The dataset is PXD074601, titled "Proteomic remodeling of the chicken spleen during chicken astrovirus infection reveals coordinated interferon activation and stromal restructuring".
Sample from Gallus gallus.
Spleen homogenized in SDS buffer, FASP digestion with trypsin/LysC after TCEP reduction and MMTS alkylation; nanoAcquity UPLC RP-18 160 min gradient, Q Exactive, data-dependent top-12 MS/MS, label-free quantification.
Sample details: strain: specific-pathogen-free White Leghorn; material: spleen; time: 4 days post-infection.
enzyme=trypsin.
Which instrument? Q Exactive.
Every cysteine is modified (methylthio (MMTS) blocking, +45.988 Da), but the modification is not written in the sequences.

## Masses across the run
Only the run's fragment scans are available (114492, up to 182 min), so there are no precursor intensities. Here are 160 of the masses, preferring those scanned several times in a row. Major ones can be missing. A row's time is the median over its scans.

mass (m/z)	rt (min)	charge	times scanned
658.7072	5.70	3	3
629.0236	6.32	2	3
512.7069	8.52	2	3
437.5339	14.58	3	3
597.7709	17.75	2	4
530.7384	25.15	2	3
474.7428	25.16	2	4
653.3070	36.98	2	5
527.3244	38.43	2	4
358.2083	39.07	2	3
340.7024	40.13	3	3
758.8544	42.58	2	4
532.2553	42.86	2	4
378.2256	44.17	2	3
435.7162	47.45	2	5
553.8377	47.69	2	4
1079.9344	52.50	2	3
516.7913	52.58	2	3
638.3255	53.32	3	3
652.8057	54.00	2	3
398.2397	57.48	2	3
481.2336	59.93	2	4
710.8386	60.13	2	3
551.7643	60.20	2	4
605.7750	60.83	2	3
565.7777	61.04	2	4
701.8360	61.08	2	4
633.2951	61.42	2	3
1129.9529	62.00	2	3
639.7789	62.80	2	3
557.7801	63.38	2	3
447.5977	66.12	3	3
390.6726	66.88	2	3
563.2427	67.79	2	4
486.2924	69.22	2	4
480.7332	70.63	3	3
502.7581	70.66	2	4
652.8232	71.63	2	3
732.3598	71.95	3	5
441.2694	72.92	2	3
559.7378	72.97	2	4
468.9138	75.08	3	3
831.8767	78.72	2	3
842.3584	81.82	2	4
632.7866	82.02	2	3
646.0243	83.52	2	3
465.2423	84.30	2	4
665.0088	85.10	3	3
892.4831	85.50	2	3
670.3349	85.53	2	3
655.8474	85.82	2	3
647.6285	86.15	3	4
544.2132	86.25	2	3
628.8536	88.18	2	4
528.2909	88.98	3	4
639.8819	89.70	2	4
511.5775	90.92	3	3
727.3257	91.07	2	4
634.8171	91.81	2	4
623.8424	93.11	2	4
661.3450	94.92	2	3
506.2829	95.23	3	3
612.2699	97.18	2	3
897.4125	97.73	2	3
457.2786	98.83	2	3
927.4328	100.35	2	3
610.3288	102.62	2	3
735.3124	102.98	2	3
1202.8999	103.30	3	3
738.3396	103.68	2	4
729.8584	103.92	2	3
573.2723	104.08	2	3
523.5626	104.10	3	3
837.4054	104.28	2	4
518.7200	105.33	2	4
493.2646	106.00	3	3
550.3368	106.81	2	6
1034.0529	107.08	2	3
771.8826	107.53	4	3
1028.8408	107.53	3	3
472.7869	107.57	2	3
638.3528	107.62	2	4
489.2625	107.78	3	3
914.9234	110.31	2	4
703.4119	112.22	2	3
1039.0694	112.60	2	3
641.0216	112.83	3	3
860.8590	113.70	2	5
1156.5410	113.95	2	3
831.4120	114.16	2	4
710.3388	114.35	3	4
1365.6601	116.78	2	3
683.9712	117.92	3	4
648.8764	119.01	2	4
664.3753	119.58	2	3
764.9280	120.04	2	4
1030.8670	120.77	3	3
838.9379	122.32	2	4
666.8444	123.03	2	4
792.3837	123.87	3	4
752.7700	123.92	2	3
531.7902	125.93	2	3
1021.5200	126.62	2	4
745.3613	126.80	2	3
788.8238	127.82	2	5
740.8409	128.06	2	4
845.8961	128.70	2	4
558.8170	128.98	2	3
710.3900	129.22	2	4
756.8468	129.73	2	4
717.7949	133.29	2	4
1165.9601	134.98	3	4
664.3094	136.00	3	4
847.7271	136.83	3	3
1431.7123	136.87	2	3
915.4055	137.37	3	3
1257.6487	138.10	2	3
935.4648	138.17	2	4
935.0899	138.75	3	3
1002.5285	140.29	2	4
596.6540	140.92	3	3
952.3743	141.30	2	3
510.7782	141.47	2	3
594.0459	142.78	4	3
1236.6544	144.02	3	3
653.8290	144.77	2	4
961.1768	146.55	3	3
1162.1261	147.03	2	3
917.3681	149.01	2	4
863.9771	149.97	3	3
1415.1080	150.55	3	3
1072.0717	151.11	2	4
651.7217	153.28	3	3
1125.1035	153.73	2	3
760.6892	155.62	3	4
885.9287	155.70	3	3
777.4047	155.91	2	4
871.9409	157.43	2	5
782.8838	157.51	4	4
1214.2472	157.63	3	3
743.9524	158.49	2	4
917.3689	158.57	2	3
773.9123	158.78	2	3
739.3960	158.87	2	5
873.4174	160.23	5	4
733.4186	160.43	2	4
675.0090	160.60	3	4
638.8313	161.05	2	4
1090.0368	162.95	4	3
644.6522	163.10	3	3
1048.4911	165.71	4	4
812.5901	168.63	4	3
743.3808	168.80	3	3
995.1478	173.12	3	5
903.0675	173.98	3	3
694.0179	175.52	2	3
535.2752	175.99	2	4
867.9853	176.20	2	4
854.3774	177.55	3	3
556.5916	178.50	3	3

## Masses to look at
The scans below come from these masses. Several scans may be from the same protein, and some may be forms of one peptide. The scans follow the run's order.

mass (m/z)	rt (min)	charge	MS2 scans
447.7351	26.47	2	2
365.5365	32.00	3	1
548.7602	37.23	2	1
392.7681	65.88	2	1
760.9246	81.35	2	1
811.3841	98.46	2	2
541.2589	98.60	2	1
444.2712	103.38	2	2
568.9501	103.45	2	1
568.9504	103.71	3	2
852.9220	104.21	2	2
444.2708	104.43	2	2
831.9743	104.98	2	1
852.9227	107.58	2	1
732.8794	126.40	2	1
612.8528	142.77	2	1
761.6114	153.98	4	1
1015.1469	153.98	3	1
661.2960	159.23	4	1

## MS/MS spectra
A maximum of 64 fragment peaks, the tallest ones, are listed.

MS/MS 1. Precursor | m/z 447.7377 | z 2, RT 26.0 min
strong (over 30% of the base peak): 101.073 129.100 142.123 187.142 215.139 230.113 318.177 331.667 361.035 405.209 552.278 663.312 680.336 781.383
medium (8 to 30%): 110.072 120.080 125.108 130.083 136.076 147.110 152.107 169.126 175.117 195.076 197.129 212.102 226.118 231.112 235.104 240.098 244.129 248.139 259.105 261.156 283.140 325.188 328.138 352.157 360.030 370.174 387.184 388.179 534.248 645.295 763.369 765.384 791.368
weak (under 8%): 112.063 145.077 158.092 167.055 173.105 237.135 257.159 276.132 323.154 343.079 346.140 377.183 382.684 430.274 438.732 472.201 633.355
Best candidate: LTQFSGNK
Reliability: 0.99
Annotated peaks: 120.080 [F immonium], 147.110 [y1], 187.142 [a2], 197.129 [b2-H2O], 212.102 [internal-TQ-H2O], 215.139 [b2], 230.113 [internal-TQ], 244.129 [y2-NH3], 248.139 [internal-QF-CO], 259.105 [internal-SGN], 261.156 [y2], 276.132 [internal-QF], 318.177 [y3], 325.188 [b3-H2O], 331.667 [y6-H2O 2+], 377.183 [internal-TQF], 382.684 [y7-NH3 2+], 388.179 [y4-NH3], 405.209 [y4], 438.732 [parent-H2O 2+], 552.278 [y5], 663.312 [y6-NH3], 680.336 [y6], 763.369 [y7-H2O], 781.383 [y7]

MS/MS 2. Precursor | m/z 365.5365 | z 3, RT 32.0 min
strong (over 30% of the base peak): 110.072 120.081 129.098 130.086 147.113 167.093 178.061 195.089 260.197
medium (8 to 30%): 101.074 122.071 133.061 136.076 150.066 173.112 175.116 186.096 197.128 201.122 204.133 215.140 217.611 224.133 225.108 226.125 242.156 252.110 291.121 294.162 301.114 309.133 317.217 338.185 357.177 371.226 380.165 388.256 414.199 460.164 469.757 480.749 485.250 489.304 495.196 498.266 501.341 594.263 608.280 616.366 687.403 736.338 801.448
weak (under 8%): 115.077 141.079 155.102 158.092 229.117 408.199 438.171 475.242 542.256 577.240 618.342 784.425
Best candidate: VGHNADLQIK
Reliability: 0.99
Annotated peaks: 110.072 [H immonium], 130.086 [y1-NH3], 147.113 [y1], 260.197 [y2], 301.114 [internal-NAD], 309.133 [internal-GHN], 357.177 [internal-DLQ], 371.226 [y3-NH3], 380.165 [internal-GHNA], 388.256 [y3], 408.199 [b4], 414.199 [internal-NADL], 438.171 [internal-HNAD], 469.757 [y8 2+], 498.266 [y9 2+], 501.341 [y4], 577.240 [b6-NH3], 594.263 [b6], 616.366 [y5], 687.403 [y6], 784.425 [y7-NH3], 801.448 [y7]

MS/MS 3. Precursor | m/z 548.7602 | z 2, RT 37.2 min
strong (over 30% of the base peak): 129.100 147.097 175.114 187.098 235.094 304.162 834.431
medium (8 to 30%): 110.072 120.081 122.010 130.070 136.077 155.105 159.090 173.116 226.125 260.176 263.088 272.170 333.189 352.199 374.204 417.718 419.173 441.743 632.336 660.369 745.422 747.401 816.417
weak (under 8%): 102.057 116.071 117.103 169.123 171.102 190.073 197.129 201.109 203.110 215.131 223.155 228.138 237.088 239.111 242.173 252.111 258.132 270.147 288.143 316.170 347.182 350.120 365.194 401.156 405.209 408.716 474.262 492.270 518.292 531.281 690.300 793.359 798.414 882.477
Best candidate: CLSSLKDER
Reliability: 0.98
Annotated peaks: 102.057 [E immonium], 122.010 [a1], 235.094 [a2], 263.088 [b2], 304.162 [y2], 350.120 [b3], 365.194 [y6-H2O 2+], 374.204 [y6 2+], 408.716 [y7-H2O 2+], 417.718 [y7 2+], 474.262 [y8 2+], 660.369 [y5], 747.401 [y6], 793.359 [b7], 816.417 [y7-H2O], 834.431 [y7]

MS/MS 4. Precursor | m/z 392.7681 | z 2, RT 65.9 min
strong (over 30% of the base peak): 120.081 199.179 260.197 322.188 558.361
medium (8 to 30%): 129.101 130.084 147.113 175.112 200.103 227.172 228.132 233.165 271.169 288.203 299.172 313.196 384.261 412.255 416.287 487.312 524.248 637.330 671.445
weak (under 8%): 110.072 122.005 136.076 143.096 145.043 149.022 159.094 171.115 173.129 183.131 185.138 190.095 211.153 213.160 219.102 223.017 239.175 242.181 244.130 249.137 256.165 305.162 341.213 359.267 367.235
Best candidate: LLAAGVLK
Reliability: 0.99
Annotated peaks: 129.101 [y1-H2O], 130.084 [y1-NH3], 147.113 [y1], 199.179 [a2], 200.103 [internal-AAG], 227.172 [b2], 228.132 [internal-AGV], 256.165 [internal-LAA], 260.197 [y2], 271.169 [y6-NH3 2+], 299.172 [internal-AAGV], 359.267 [y3], 416.287 [y4], 558.361 [y6], 671.445 [y7]

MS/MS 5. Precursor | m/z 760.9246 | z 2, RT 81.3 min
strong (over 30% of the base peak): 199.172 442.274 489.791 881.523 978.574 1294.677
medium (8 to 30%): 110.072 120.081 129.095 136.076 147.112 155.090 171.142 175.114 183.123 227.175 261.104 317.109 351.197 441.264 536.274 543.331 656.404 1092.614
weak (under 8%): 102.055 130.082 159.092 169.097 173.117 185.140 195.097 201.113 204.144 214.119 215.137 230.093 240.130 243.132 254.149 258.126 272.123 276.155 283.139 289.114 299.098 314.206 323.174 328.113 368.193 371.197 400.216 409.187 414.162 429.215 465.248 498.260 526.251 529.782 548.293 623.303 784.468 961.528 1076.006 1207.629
Best candidate: LISDNPPQLTPGIR
Reliability: 0.99
Annotated peaks: 215.137 [internal-LT], 227.175 [b2], 299.098 [internal-SDN-H2O], 314.206 [b3], 317.109 [internal-SDN], 323.174 [internal-PPQ], 414.162 [internal-SDNP], 441.264 [y8 2+], 442.274 [y4], 489.791 [y9 2+], 526.251 [b5-NH3], 543.331 [y5], 623.303 [b6-NH3], 656.404 [y6], 784.468 [y7], 881.523 [y8], 978.574 [y9], 1092.614 [y10], 1207.629 [y11], 1294.677 [y12]

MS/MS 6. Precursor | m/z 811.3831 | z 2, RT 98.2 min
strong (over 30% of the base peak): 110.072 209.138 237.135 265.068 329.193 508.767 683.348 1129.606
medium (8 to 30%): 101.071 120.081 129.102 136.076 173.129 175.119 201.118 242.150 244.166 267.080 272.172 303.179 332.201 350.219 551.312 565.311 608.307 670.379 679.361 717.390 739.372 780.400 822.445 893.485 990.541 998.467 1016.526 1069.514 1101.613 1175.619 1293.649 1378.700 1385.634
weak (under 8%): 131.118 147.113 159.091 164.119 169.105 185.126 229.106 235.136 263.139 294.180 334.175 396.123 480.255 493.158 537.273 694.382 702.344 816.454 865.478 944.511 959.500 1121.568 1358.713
Best candidate: HVISTGVQHGIPMPC
Reliability: 0.99
Annotated peaks: 101.071 [Q immonium], 110.072 [H immonium], 209.138 [a2], 237.135 [b2], 265.068 [y2], 350.219 [b3], 480.255 [b9 2+], 493.158 [y4], 508.767 [b10 2+], 565.311 [b11 2+], 679.361 [b13 2+], 694.382 [b7], 822.445 [b8], 959.500 [b9], 1016.526 [b10], 1101.613 [a11], 1129.606 [b11], 1385.634 [y13]

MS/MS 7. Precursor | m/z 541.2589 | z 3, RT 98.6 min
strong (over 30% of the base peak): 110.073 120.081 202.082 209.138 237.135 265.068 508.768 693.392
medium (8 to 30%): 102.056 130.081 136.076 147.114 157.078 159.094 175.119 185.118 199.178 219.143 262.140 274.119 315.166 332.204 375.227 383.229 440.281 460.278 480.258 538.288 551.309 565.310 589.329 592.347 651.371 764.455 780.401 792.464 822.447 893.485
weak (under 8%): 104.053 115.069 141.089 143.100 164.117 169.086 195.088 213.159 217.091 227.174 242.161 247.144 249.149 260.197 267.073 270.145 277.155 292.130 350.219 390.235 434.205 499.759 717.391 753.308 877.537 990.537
Same neutral mass as scan 6, in a different charge state and at about the same time. Shared peaks include scan 6's b2, b3, b8, b9 2+, b10 2+, b11 2+ and y2.
Best candidate: HVISTGVQHGIPMPC
Reliability: 0.99
Annotated peaks: 104.053 [M immonium], 110.073 [H immonium], 209.138 [a2], 237.135 [b2], 265.068 [y2], 332.204 [b3-H2O], 350.219 [b3], 480.258 [b9 2+], 499.759 [b10-H2O 2+], 508.768 [b10 2+], 565.310 [b11 2+], 822.447 [b8]

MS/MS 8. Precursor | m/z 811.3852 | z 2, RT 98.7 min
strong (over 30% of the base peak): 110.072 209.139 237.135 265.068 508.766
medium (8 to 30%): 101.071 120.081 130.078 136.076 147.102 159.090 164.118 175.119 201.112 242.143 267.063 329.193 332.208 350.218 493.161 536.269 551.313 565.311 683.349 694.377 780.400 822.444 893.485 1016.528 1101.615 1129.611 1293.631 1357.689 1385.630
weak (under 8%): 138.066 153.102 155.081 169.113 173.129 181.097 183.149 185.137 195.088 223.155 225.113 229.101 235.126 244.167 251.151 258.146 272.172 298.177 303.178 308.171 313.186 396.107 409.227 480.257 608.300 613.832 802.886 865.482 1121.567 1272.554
Same neutral mass as scan 7, in a different charge state and at about the same time. The peaks in common include scan 7's b2, b3, b8, b9 2+, b10 2+, b11 2+ and y2.
Best candidate: HVISTGVQHGIPMPC
Reliability: 0.99
Annotated peaks: 101.071 [Q immonium], 110.072 [H immonium], 195.088 [internal-HG], 209.139 [a2], 229.101 [internal-PM], 237.135 [b2], 258.146 [internal-TGV], 265.068 [y2], 308.171 [internal-HGI], 332.208 [b3-H2O], 350.218 [b3], 396.107 [y3], 480.257 [b9 2+], 493.161 [y4], 508.766 [b10 2+], 565.311 [b11 2+], 613.832 [b12 2+], 822.444 [b8], 1016.528 [b10], 1101.615 [a11], 1129.611 [b11], 1272.554 [y12], 1357.689 [b13], 1385.630 [y13]

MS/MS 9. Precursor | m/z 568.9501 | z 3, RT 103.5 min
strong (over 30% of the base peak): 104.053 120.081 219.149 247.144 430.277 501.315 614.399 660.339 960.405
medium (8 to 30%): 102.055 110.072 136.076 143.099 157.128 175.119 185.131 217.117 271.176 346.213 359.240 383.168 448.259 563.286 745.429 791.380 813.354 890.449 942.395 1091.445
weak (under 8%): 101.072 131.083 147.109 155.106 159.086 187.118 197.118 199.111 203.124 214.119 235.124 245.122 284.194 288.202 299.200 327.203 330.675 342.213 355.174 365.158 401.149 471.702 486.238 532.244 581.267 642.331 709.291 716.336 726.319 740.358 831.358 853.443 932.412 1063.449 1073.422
Best candidate: SASHPTYSEMIAAAIR
Reliability: 0.99
Annotated peaks: 102.055 [E immonium], 104.053 [M immonium], 110.072 [H immonium], 131.083 [a2], 136.076 [Y immonium], 175.119 [y1], 214.119 [internal-AAA], 271.176 [y2-NH3], 288.202 [y2], 327.203 [internal-IAAA], 342.213 [y3-NH3], 355.174 [a4], 359.240 [y3], 365.158 [b4-H2O], 383.168 [b4], 430.277 [y4], 471.702 [b9-H2O 2+], 501.315 [y5], 581.267 [b6], 614.399 [y6], 709.291 [internal-PTYSEM], 726.319 [b7-H2O], 813.354 [b8-H2O], 831.358 [b8], 932.412 [a9], 942.395 [b9-H2O], 960.405 [b9], 1063.449 [a10], 1091.445 [b10]

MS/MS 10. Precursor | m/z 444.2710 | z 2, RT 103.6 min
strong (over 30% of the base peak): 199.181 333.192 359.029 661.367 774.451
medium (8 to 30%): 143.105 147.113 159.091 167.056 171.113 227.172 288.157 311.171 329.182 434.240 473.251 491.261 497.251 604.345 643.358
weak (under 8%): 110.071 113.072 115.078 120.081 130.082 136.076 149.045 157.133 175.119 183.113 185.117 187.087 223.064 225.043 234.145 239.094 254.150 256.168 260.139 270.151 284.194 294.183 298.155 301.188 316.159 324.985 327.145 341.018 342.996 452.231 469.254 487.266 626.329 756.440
Best candidate: IIQVTWK
Reliability: 0.98
Annotated peaks: 147.113 [y1], 159.091 [W immonium], 199.181 [a2], 311.171 [internal-QVT-H2O], 329.182 [internal-QVT], 333.192 [y2], 434.240 [y3], 643.358 [y5-H2O], 661.367 [y5], 756.440 [y6-H2O], 774.451 [y6]

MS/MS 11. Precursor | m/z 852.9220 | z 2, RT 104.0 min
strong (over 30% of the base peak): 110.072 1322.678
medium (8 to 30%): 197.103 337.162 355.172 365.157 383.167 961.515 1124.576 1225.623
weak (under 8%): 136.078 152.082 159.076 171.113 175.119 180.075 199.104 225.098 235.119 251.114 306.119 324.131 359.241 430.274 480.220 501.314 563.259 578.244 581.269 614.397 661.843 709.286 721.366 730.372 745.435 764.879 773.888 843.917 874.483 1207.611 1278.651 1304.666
Same neutral mass as scan 9, in a different charge state. The peaks in common include that scan's b4, b6, y1, y3, y4, y5 and y6.
Best candidate: SASHPTYSEMIAAAIR
Reliability: 0.99
Annotated peaks: 110.072 [H immonium], 136.078 [Y immonium], 159.076 [b2], 175.119 [y1], 197.103 [internal-SH-CO], 225.098 [internal-SH], 235.119 [internal-HP], 355.172 [a4], 359.241 [y3], 365.157 [b4-H2O], 383.167 [b4], 430.274 [y4], 480.220 [b5], 501.314 [y5], 563.259 [b6-H2O], 578.244 [internal-PTYSE], 581.269 [b6], 614.397 [y6], 661.843 [y12 2+], 709.286 [internal-PTYSEM], 721.366 [y13-H2O 2+], 730.372 [y13 2+], 745.435 [y7], 764.879 [y14-H2O 2+], 773.888 [y14 2+], 843.917 [parent-H2O 2+], 874.483 [y8], 961.515 [y9], 1124.576 [y10], 1207.611 [y11-H2O], 1225.623 [y11], 1304.666 [y12-H2O], 1322.678 [y12]

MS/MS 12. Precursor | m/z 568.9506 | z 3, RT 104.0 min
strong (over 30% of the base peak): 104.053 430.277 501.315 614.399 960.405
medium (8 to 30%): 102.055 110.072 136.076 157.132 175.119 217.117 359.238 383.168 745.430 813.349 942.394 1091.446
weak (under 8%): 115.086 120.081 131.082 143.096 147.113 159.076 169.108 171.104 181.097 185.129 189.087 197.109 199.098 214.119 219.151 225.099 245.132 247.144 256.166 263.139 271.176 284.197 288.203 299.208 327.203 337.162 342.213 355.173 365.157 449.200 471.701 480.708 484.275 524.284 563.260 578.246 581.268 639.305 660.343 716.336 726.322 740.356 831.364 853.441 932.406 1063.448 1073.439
Same neutral mass as scan 11, in a different charge state and at about the same time. Recurring here: that scan's b2, b4, b6, y1, y3, y4, y5 and y6.
Best candidate: SASHPTYSEMIAAAIR
Reliability: 0.99
Annotated peaks: 102.055 [E immonium], 104.053 [M immonium], 110.072 [H immonium], 131.082 [a2], 136.076 [Y immonium], 159.076 [b2], 175.119 [y1], 185.129 [internal-IA], 214.119 [internal-AAA], 225.099 [internal-SH], 245.132 [internal-MI], 256.166 [internal-IAA], 271.176 [y2-NH3], 288.203 [y2], 327.203 [internal-IAAA], 342.213 [y3-NH3], 355.173 [a4], 359.238 [y3], 365.157 [b4-H2O], 383.168 [b4], 430.277 [y4], 449.200 [internal-PTYS], 471.701 [b9-H2O 2+], 480.708 [b9 2+], 501.315 [y5], 563.260 [b6-H2O], 578.246 [internal-PTYSE], 581.268 [b6], 614.399 [y6], 726.322 [b7-H2O], 813.349 [b8-H2O], 831.364 [b8], 932.406 [a9], 942.394 [b9-H2O], 960.405 [b9], 1063.448 [a10], 1073.439 [b10-H2O], 1091.446 [b10]

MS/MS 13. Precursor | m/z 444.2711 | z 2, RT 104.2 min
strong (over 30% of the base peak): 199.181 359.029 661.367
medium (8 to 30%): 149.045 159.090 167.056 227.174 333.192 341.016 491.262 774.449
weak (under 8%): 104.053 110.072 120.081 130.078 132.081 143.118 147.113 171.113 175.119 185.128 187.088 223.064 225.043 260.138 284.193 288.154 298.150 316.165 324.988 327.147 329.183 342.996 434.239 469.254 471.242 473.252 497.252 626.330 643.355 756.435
Same precursor as scan 10. The peaks in common include scan 10's y1, y2, y3, y5 and y6.
Best candidate: IIQVTWK
Reliability: 0.98
Annotated peaks: 147.113 [y1], 159.090 [W immonium], 199.181 [a2], 227.174 [b2], 316.165 [y2-NH3], 329.183 [internal-QVT], 333.192 [y2], 434.239 [y3], 643.355 [y5-H2O], 661.367 [y5], 756.435 [y6-H2O], 774.449 [y6]

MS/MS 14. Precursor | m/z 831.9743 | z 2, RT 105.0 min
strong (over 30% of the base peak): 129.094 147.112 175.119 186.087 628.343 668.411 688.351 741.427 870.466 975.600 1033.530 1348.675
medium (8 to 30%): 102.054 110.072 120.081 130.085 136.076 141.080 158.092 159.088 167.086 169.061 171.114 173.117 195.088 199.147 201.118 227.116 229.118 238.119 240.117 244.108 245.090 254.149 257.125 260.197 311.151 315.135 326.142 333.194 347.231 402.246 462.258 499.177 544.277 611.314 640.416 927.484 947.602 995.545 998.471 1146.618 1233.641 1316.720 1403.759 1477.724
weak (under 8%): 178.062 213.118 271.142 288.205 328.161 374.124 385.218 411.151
Best candidate: REVLGLPPLPEDSIK
Reliability: 0.99
Annotated peaks: 102.054 [E immonium], 130.085 [y1-NH3], 147.112 [y1], 260.197 [y2], 347.231 [y3], 385.218 [b3], 462.258 [y4], 640.416 [a6], 668.411 [b6], 688.351 [y6], 947.602 [a9], 975.600 [b9], 995.545 [y9], 1316.720 [b12], 1403.759 [b13]

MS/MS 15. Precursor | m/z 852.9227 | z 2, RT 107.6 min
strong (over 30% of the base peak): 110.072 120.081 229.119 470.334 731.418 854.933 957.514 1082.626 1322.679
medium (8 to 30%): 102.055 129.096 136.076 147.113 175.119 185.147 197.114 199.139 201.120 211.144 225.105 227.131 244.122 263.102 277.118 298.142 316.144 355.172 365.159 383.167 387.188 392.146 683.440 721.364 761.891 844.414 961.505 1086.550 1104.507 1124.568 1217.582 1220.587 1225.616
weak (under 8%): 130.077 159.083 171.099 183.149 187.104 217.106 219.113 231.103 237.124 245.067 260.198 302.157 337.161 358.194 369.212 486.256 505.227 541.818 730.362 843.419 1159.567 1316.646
Same precursor as scan 11, but 4 min later. The peaks in common include that scan's b4, y1, y9, y10, y11, y12 and y13 2+.
Best candidate: SASHPTYSEMIAAAIR
Reliability: 0.90
Annotated peaks: 102.055 [E immonium], 110.072 [H immonium], 136.076 [Y immonium], 175.119 [y1], 355.172 [a4], 365.159 [b4-H2O], 383.167 [b4], 721.364 [y13-H2O 2+], 730.362 [y13 2+], 844.414 [parent-NH3 2+], 961.505 [y9], 1124.568 [y10], 1225.616 [y11], 1322.679 [y12]
Probable co-eluting peptide: LDFELEPEPPPAPPR (2+), giving 229.119 [b2], 505.227 [b4], 731.418 [y7], 957.514 [y9], 1086.550 [y10]

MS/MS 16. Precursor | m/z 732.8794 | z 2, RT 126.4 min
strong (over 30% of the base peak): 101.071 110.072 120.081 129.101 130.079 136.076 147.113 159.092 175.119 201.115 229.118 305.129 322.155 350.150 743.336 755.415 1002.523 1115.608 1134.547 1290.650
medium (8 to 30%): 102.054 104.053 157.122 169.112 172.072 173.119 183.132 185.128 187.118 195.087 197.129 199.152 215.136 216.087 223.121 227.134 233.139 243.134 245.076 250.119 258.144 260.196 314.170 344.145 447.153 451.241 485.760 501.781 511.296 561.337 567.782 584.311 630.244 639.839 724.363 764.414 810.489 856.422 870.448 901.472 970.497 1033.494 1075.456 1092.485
Best candidate: WYITHFDELLK
Reliability: 0.99
Annotated peaks: 102.054 [E immonium], 110.072 [H immonium], 120.081 [F immonium], 129.101 [y1-H2O], 136.076 [Y immonium], 147.113 [y1], 159.092 [W immonium], 260.196 [y2], 322.155 [a2], 350.150 [b2], 451.241 [y7 2+], 639.839 [y10 2+], 724.363 [parent-NH3 2+], 764.414 [y6], 901.472 [y7], 1002.523 [y8], 1092.485 [b8], 1115.608 [y9]

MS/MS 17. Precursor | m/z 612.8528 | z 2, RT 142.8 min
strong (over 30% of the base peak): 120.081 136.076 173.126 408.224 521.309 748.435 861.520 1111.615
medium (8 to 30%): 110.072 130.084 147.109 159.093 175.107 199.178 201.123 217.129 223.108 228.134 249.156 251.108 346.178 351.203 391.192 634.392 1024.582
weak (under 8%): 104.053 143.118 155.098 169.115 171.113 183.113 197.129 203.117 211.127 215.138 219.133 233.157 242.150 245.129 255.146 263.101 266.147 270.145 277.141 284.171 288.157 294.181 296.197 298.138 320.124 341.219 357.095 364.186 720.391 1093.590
Best candidate: ISYLNILGGFK
Reliability: 0.99
Annotated peaks: 120.081 [F immonium], 130.084 [y1-NH3], 136.076 [Y immonium], 143.118 [internal-LG-CO], 171.113 [internal-LG], 173.126 [a2], 183.113 [b2-H2O], 201.123 [b2], 228.134 [internal-LN], 294.181 [y2], 341.219 [internal-LNI], 346.178 [b3-H2O], 351.203 [y3], 364.186 [b3], 408.224 [y4], 521.309 [y5], 634.392 [y6], 748.435 [y7], 861.520 [y8], 1024.582 [y9], 1111.615 [y10]

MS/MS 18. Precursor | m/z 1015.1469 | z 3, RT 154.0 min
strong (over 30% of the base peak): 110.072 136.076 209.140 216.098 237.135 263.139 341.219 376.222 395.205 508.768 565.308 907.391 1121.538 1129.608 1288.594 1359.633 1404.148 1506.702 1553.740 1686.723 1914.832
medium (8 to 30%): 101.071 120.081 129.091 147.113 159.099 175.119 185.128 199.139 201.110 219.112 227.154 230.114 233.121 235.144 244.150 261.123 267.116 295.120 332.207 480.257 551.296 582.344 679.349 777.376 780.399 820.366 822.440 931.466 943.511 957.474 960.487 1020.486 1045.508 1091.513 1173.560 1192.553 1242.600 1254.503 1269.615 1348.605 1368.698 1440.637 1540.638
Against scan 8, this peptide measures about 1421.66 Da heavier. The peaks in common include scan 8's b2, b8, b9 2+, b10 2+, b11 and b11 2+. Shifted by that mass: scan 8's y2 to 1686.723 (y14 here), y4 to 1914.832 (y16 here).
Best candidate: HVISTGVQHGIPMPCFTTALSFYDGYR
Reliability: 0.99
Annotated peaks: 101.071 [Q immonium], 110.072 [H immonium], 120.081 [F immonium], 136.076 [Y immonium], 175.119 [y1], 185.128 [internal-AL], 209.140 [a2], 237.135 [b2], 332.207 [b3-H2O], 395.205 [y3], 480.257 [b9 2+], 508.768 [b10 2+], 565.308 [b11 2+], 679.349 [b13 2+], 820.366 [y6], 822.440 [b8], 907.391 [y7], 1020.486 [y8], 1091.513 [y9], 1129.608 [b11], 1192.553 [y10], 1404.148 [y25 2+], 1686.723 [y14], 1914.832 [y16]

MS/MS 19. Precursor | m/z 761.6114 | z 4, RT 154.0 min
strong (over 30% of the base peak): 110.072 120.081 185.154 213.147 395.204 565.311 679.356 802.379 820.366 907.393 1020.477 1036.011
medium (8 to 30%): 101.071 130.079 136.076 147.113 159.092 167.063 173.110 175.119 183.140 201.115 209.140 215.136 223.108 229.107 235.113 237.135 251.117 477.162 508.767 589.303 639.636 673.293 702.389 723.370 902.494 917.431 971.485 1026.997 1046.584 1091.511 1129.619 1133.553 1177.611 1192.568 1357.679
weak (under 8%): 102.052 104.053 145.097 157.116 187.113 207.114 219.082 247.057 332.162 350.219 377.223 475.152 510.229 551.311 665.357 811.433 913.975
The same neutral mass as scan 18, in a different charge state and at about the same time. Recurring here: scan 18's b13 2+, y1, y3, y6, y7, y8, y9 and y10.
Best candidate: HVISTGVQHGIPMPCFTTALSFYDGYR
Reliability: 0.99
Annotated peaks: 101.071 [Q immonium], 104.053 [M immonium], 110.072 [H immonium], 120.081 [F immonium], 136.076 [Y immonium], 175.119 [y1], 209.140 [a2], 237.135 [b2], 247.057 [internal-PC], 350.219 [b3], 395.204 [y3], 475.152 [internal-PMPC], 508.767 [b10 2+], 510.229 [y4], 565.311 [b11 2+], 673.293 [y5], 679.356 [b13 2+], 802.379 [b15 2+], 820.366 [y6], 907.393 [y7], 917.431 [b17-H2O 2+], 1020.477 [y8], 1091.511 [y9], 1129.619 [b11], 1192.568 [y10]

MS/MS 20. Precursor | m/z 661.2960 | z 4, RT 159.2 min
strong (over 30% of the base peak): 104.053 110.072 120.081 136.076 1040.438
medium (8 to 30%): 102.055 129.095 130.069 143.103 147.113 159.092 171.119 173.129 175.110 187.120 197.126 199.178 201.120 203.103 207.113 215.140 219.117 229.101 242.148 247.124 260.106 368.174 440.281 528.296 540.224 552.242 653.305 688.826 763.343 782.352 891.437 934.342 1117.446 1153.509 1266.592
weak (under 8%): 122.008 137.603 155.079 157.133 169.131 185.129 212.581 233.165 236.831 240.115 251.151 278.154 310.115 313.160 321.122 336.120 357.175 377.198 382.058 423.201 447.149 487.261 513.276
Best candidate: MVHN[Deamidated]GIEYGDMQLICEAYHLMK
Reliability: 0.95
Annotated peaks: 102.055 [E immonium], 104.053 [M immonium], 110.072 [H immonium], 136.076 [Y immonium], 147.113 [y1], 242.148 [internal-QL], 251.151 [internal-HL], 260.106 [internal-MQ], 278.154 [y2], 310.115 [internal-HN[Deamidated]G], 336.120 [internal-YGD], 368.174 [b3], 423.201 [internal-HN[Deamidated]GI], 528.296 [y4], 540.224 [b5], 653.305 [b6], 688.826 [y11-H2O 2+], 763.343 [y12 2+], 782.352 [b7], 891.437 [y7], 1040.438 [y8], 1117.446 [b10], 1153.509 [y9], 1266.592 [y10]

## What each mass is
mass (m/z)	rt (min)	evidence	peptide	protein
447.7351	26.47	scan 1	LTQFSGNK	PGD
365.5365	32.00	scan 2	VGHNADLQIK	Histone H5 (P02259)
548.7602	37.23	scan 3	CLSSLKDER	PGD
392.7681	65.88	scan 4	LLAAGVLK	Histone H5 (P02259)
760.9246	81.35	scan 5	LISDNPPQLTPGIR	PSPH
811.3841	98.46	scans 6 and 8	HVISTGVQHGIPMPC	PGD
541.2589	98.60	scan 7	HVISTGVQHGIPMPC	PGD
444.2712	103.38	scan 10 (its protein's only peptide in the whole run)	IIQVTWK	EMB (rests on one peptide)
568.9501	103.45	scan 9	SASHPTYSEMIAAAIR	Histone H5 (P02259)
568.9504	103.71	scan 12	SASHPTYSEMIAAAIR	Histone H5 (P02259)
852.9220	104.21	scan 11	SASHPTYSEMIAAAIR	Histone H5 (P02259)
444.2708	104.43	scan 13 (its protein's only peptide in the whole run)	IIQVTWK	EMB (rests on one peptide)
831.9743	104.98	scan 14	REVLGLPPLPEDSIK	STRIP1
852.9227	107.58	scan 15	SASHPTYSEMIAAAIR	Histone H5 (P02259)
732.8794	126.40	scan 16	WYITHFDELLK	PSPH
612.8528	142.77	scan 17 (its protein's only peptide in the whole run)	ISYLNILGGFK	LGALS2 (rests on one peptide)
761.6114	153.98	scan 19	HVISTGVQHGIPMPCFTTALSFYDGYR	PGD
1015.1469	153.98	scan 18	HVISTGVQHGIPMPCFTTALSFYDGYR	PGD
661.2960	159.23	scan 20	MVHN[Deamidated]GIEYGDMQLICEAYHLMK	PGD

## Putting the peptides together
- Scans 1, 3, 6, 7, 8, 18, 19 and 20: 5 peptides of 6-phosphogluconate dehydrogenase, decarboxylating (PGD, A0A8V0YZ27). These scans cover residues 243-264, 347-355, 367-374 and 466-492 of its 541 residues.
- Scans 2, 4, 9, 11, 12 and 15: 3 peptides of Histone H5 (P02259). These scans cover residues 23-38, 61-70 and 76-83 of its 190 residues.
- Scans 5 and 16: 2 peptides of Phosphoserine phosphatase (PSPH, A0A8V1ALE8). These scans cover residues 100-113 and 232-242 of its 247 residues.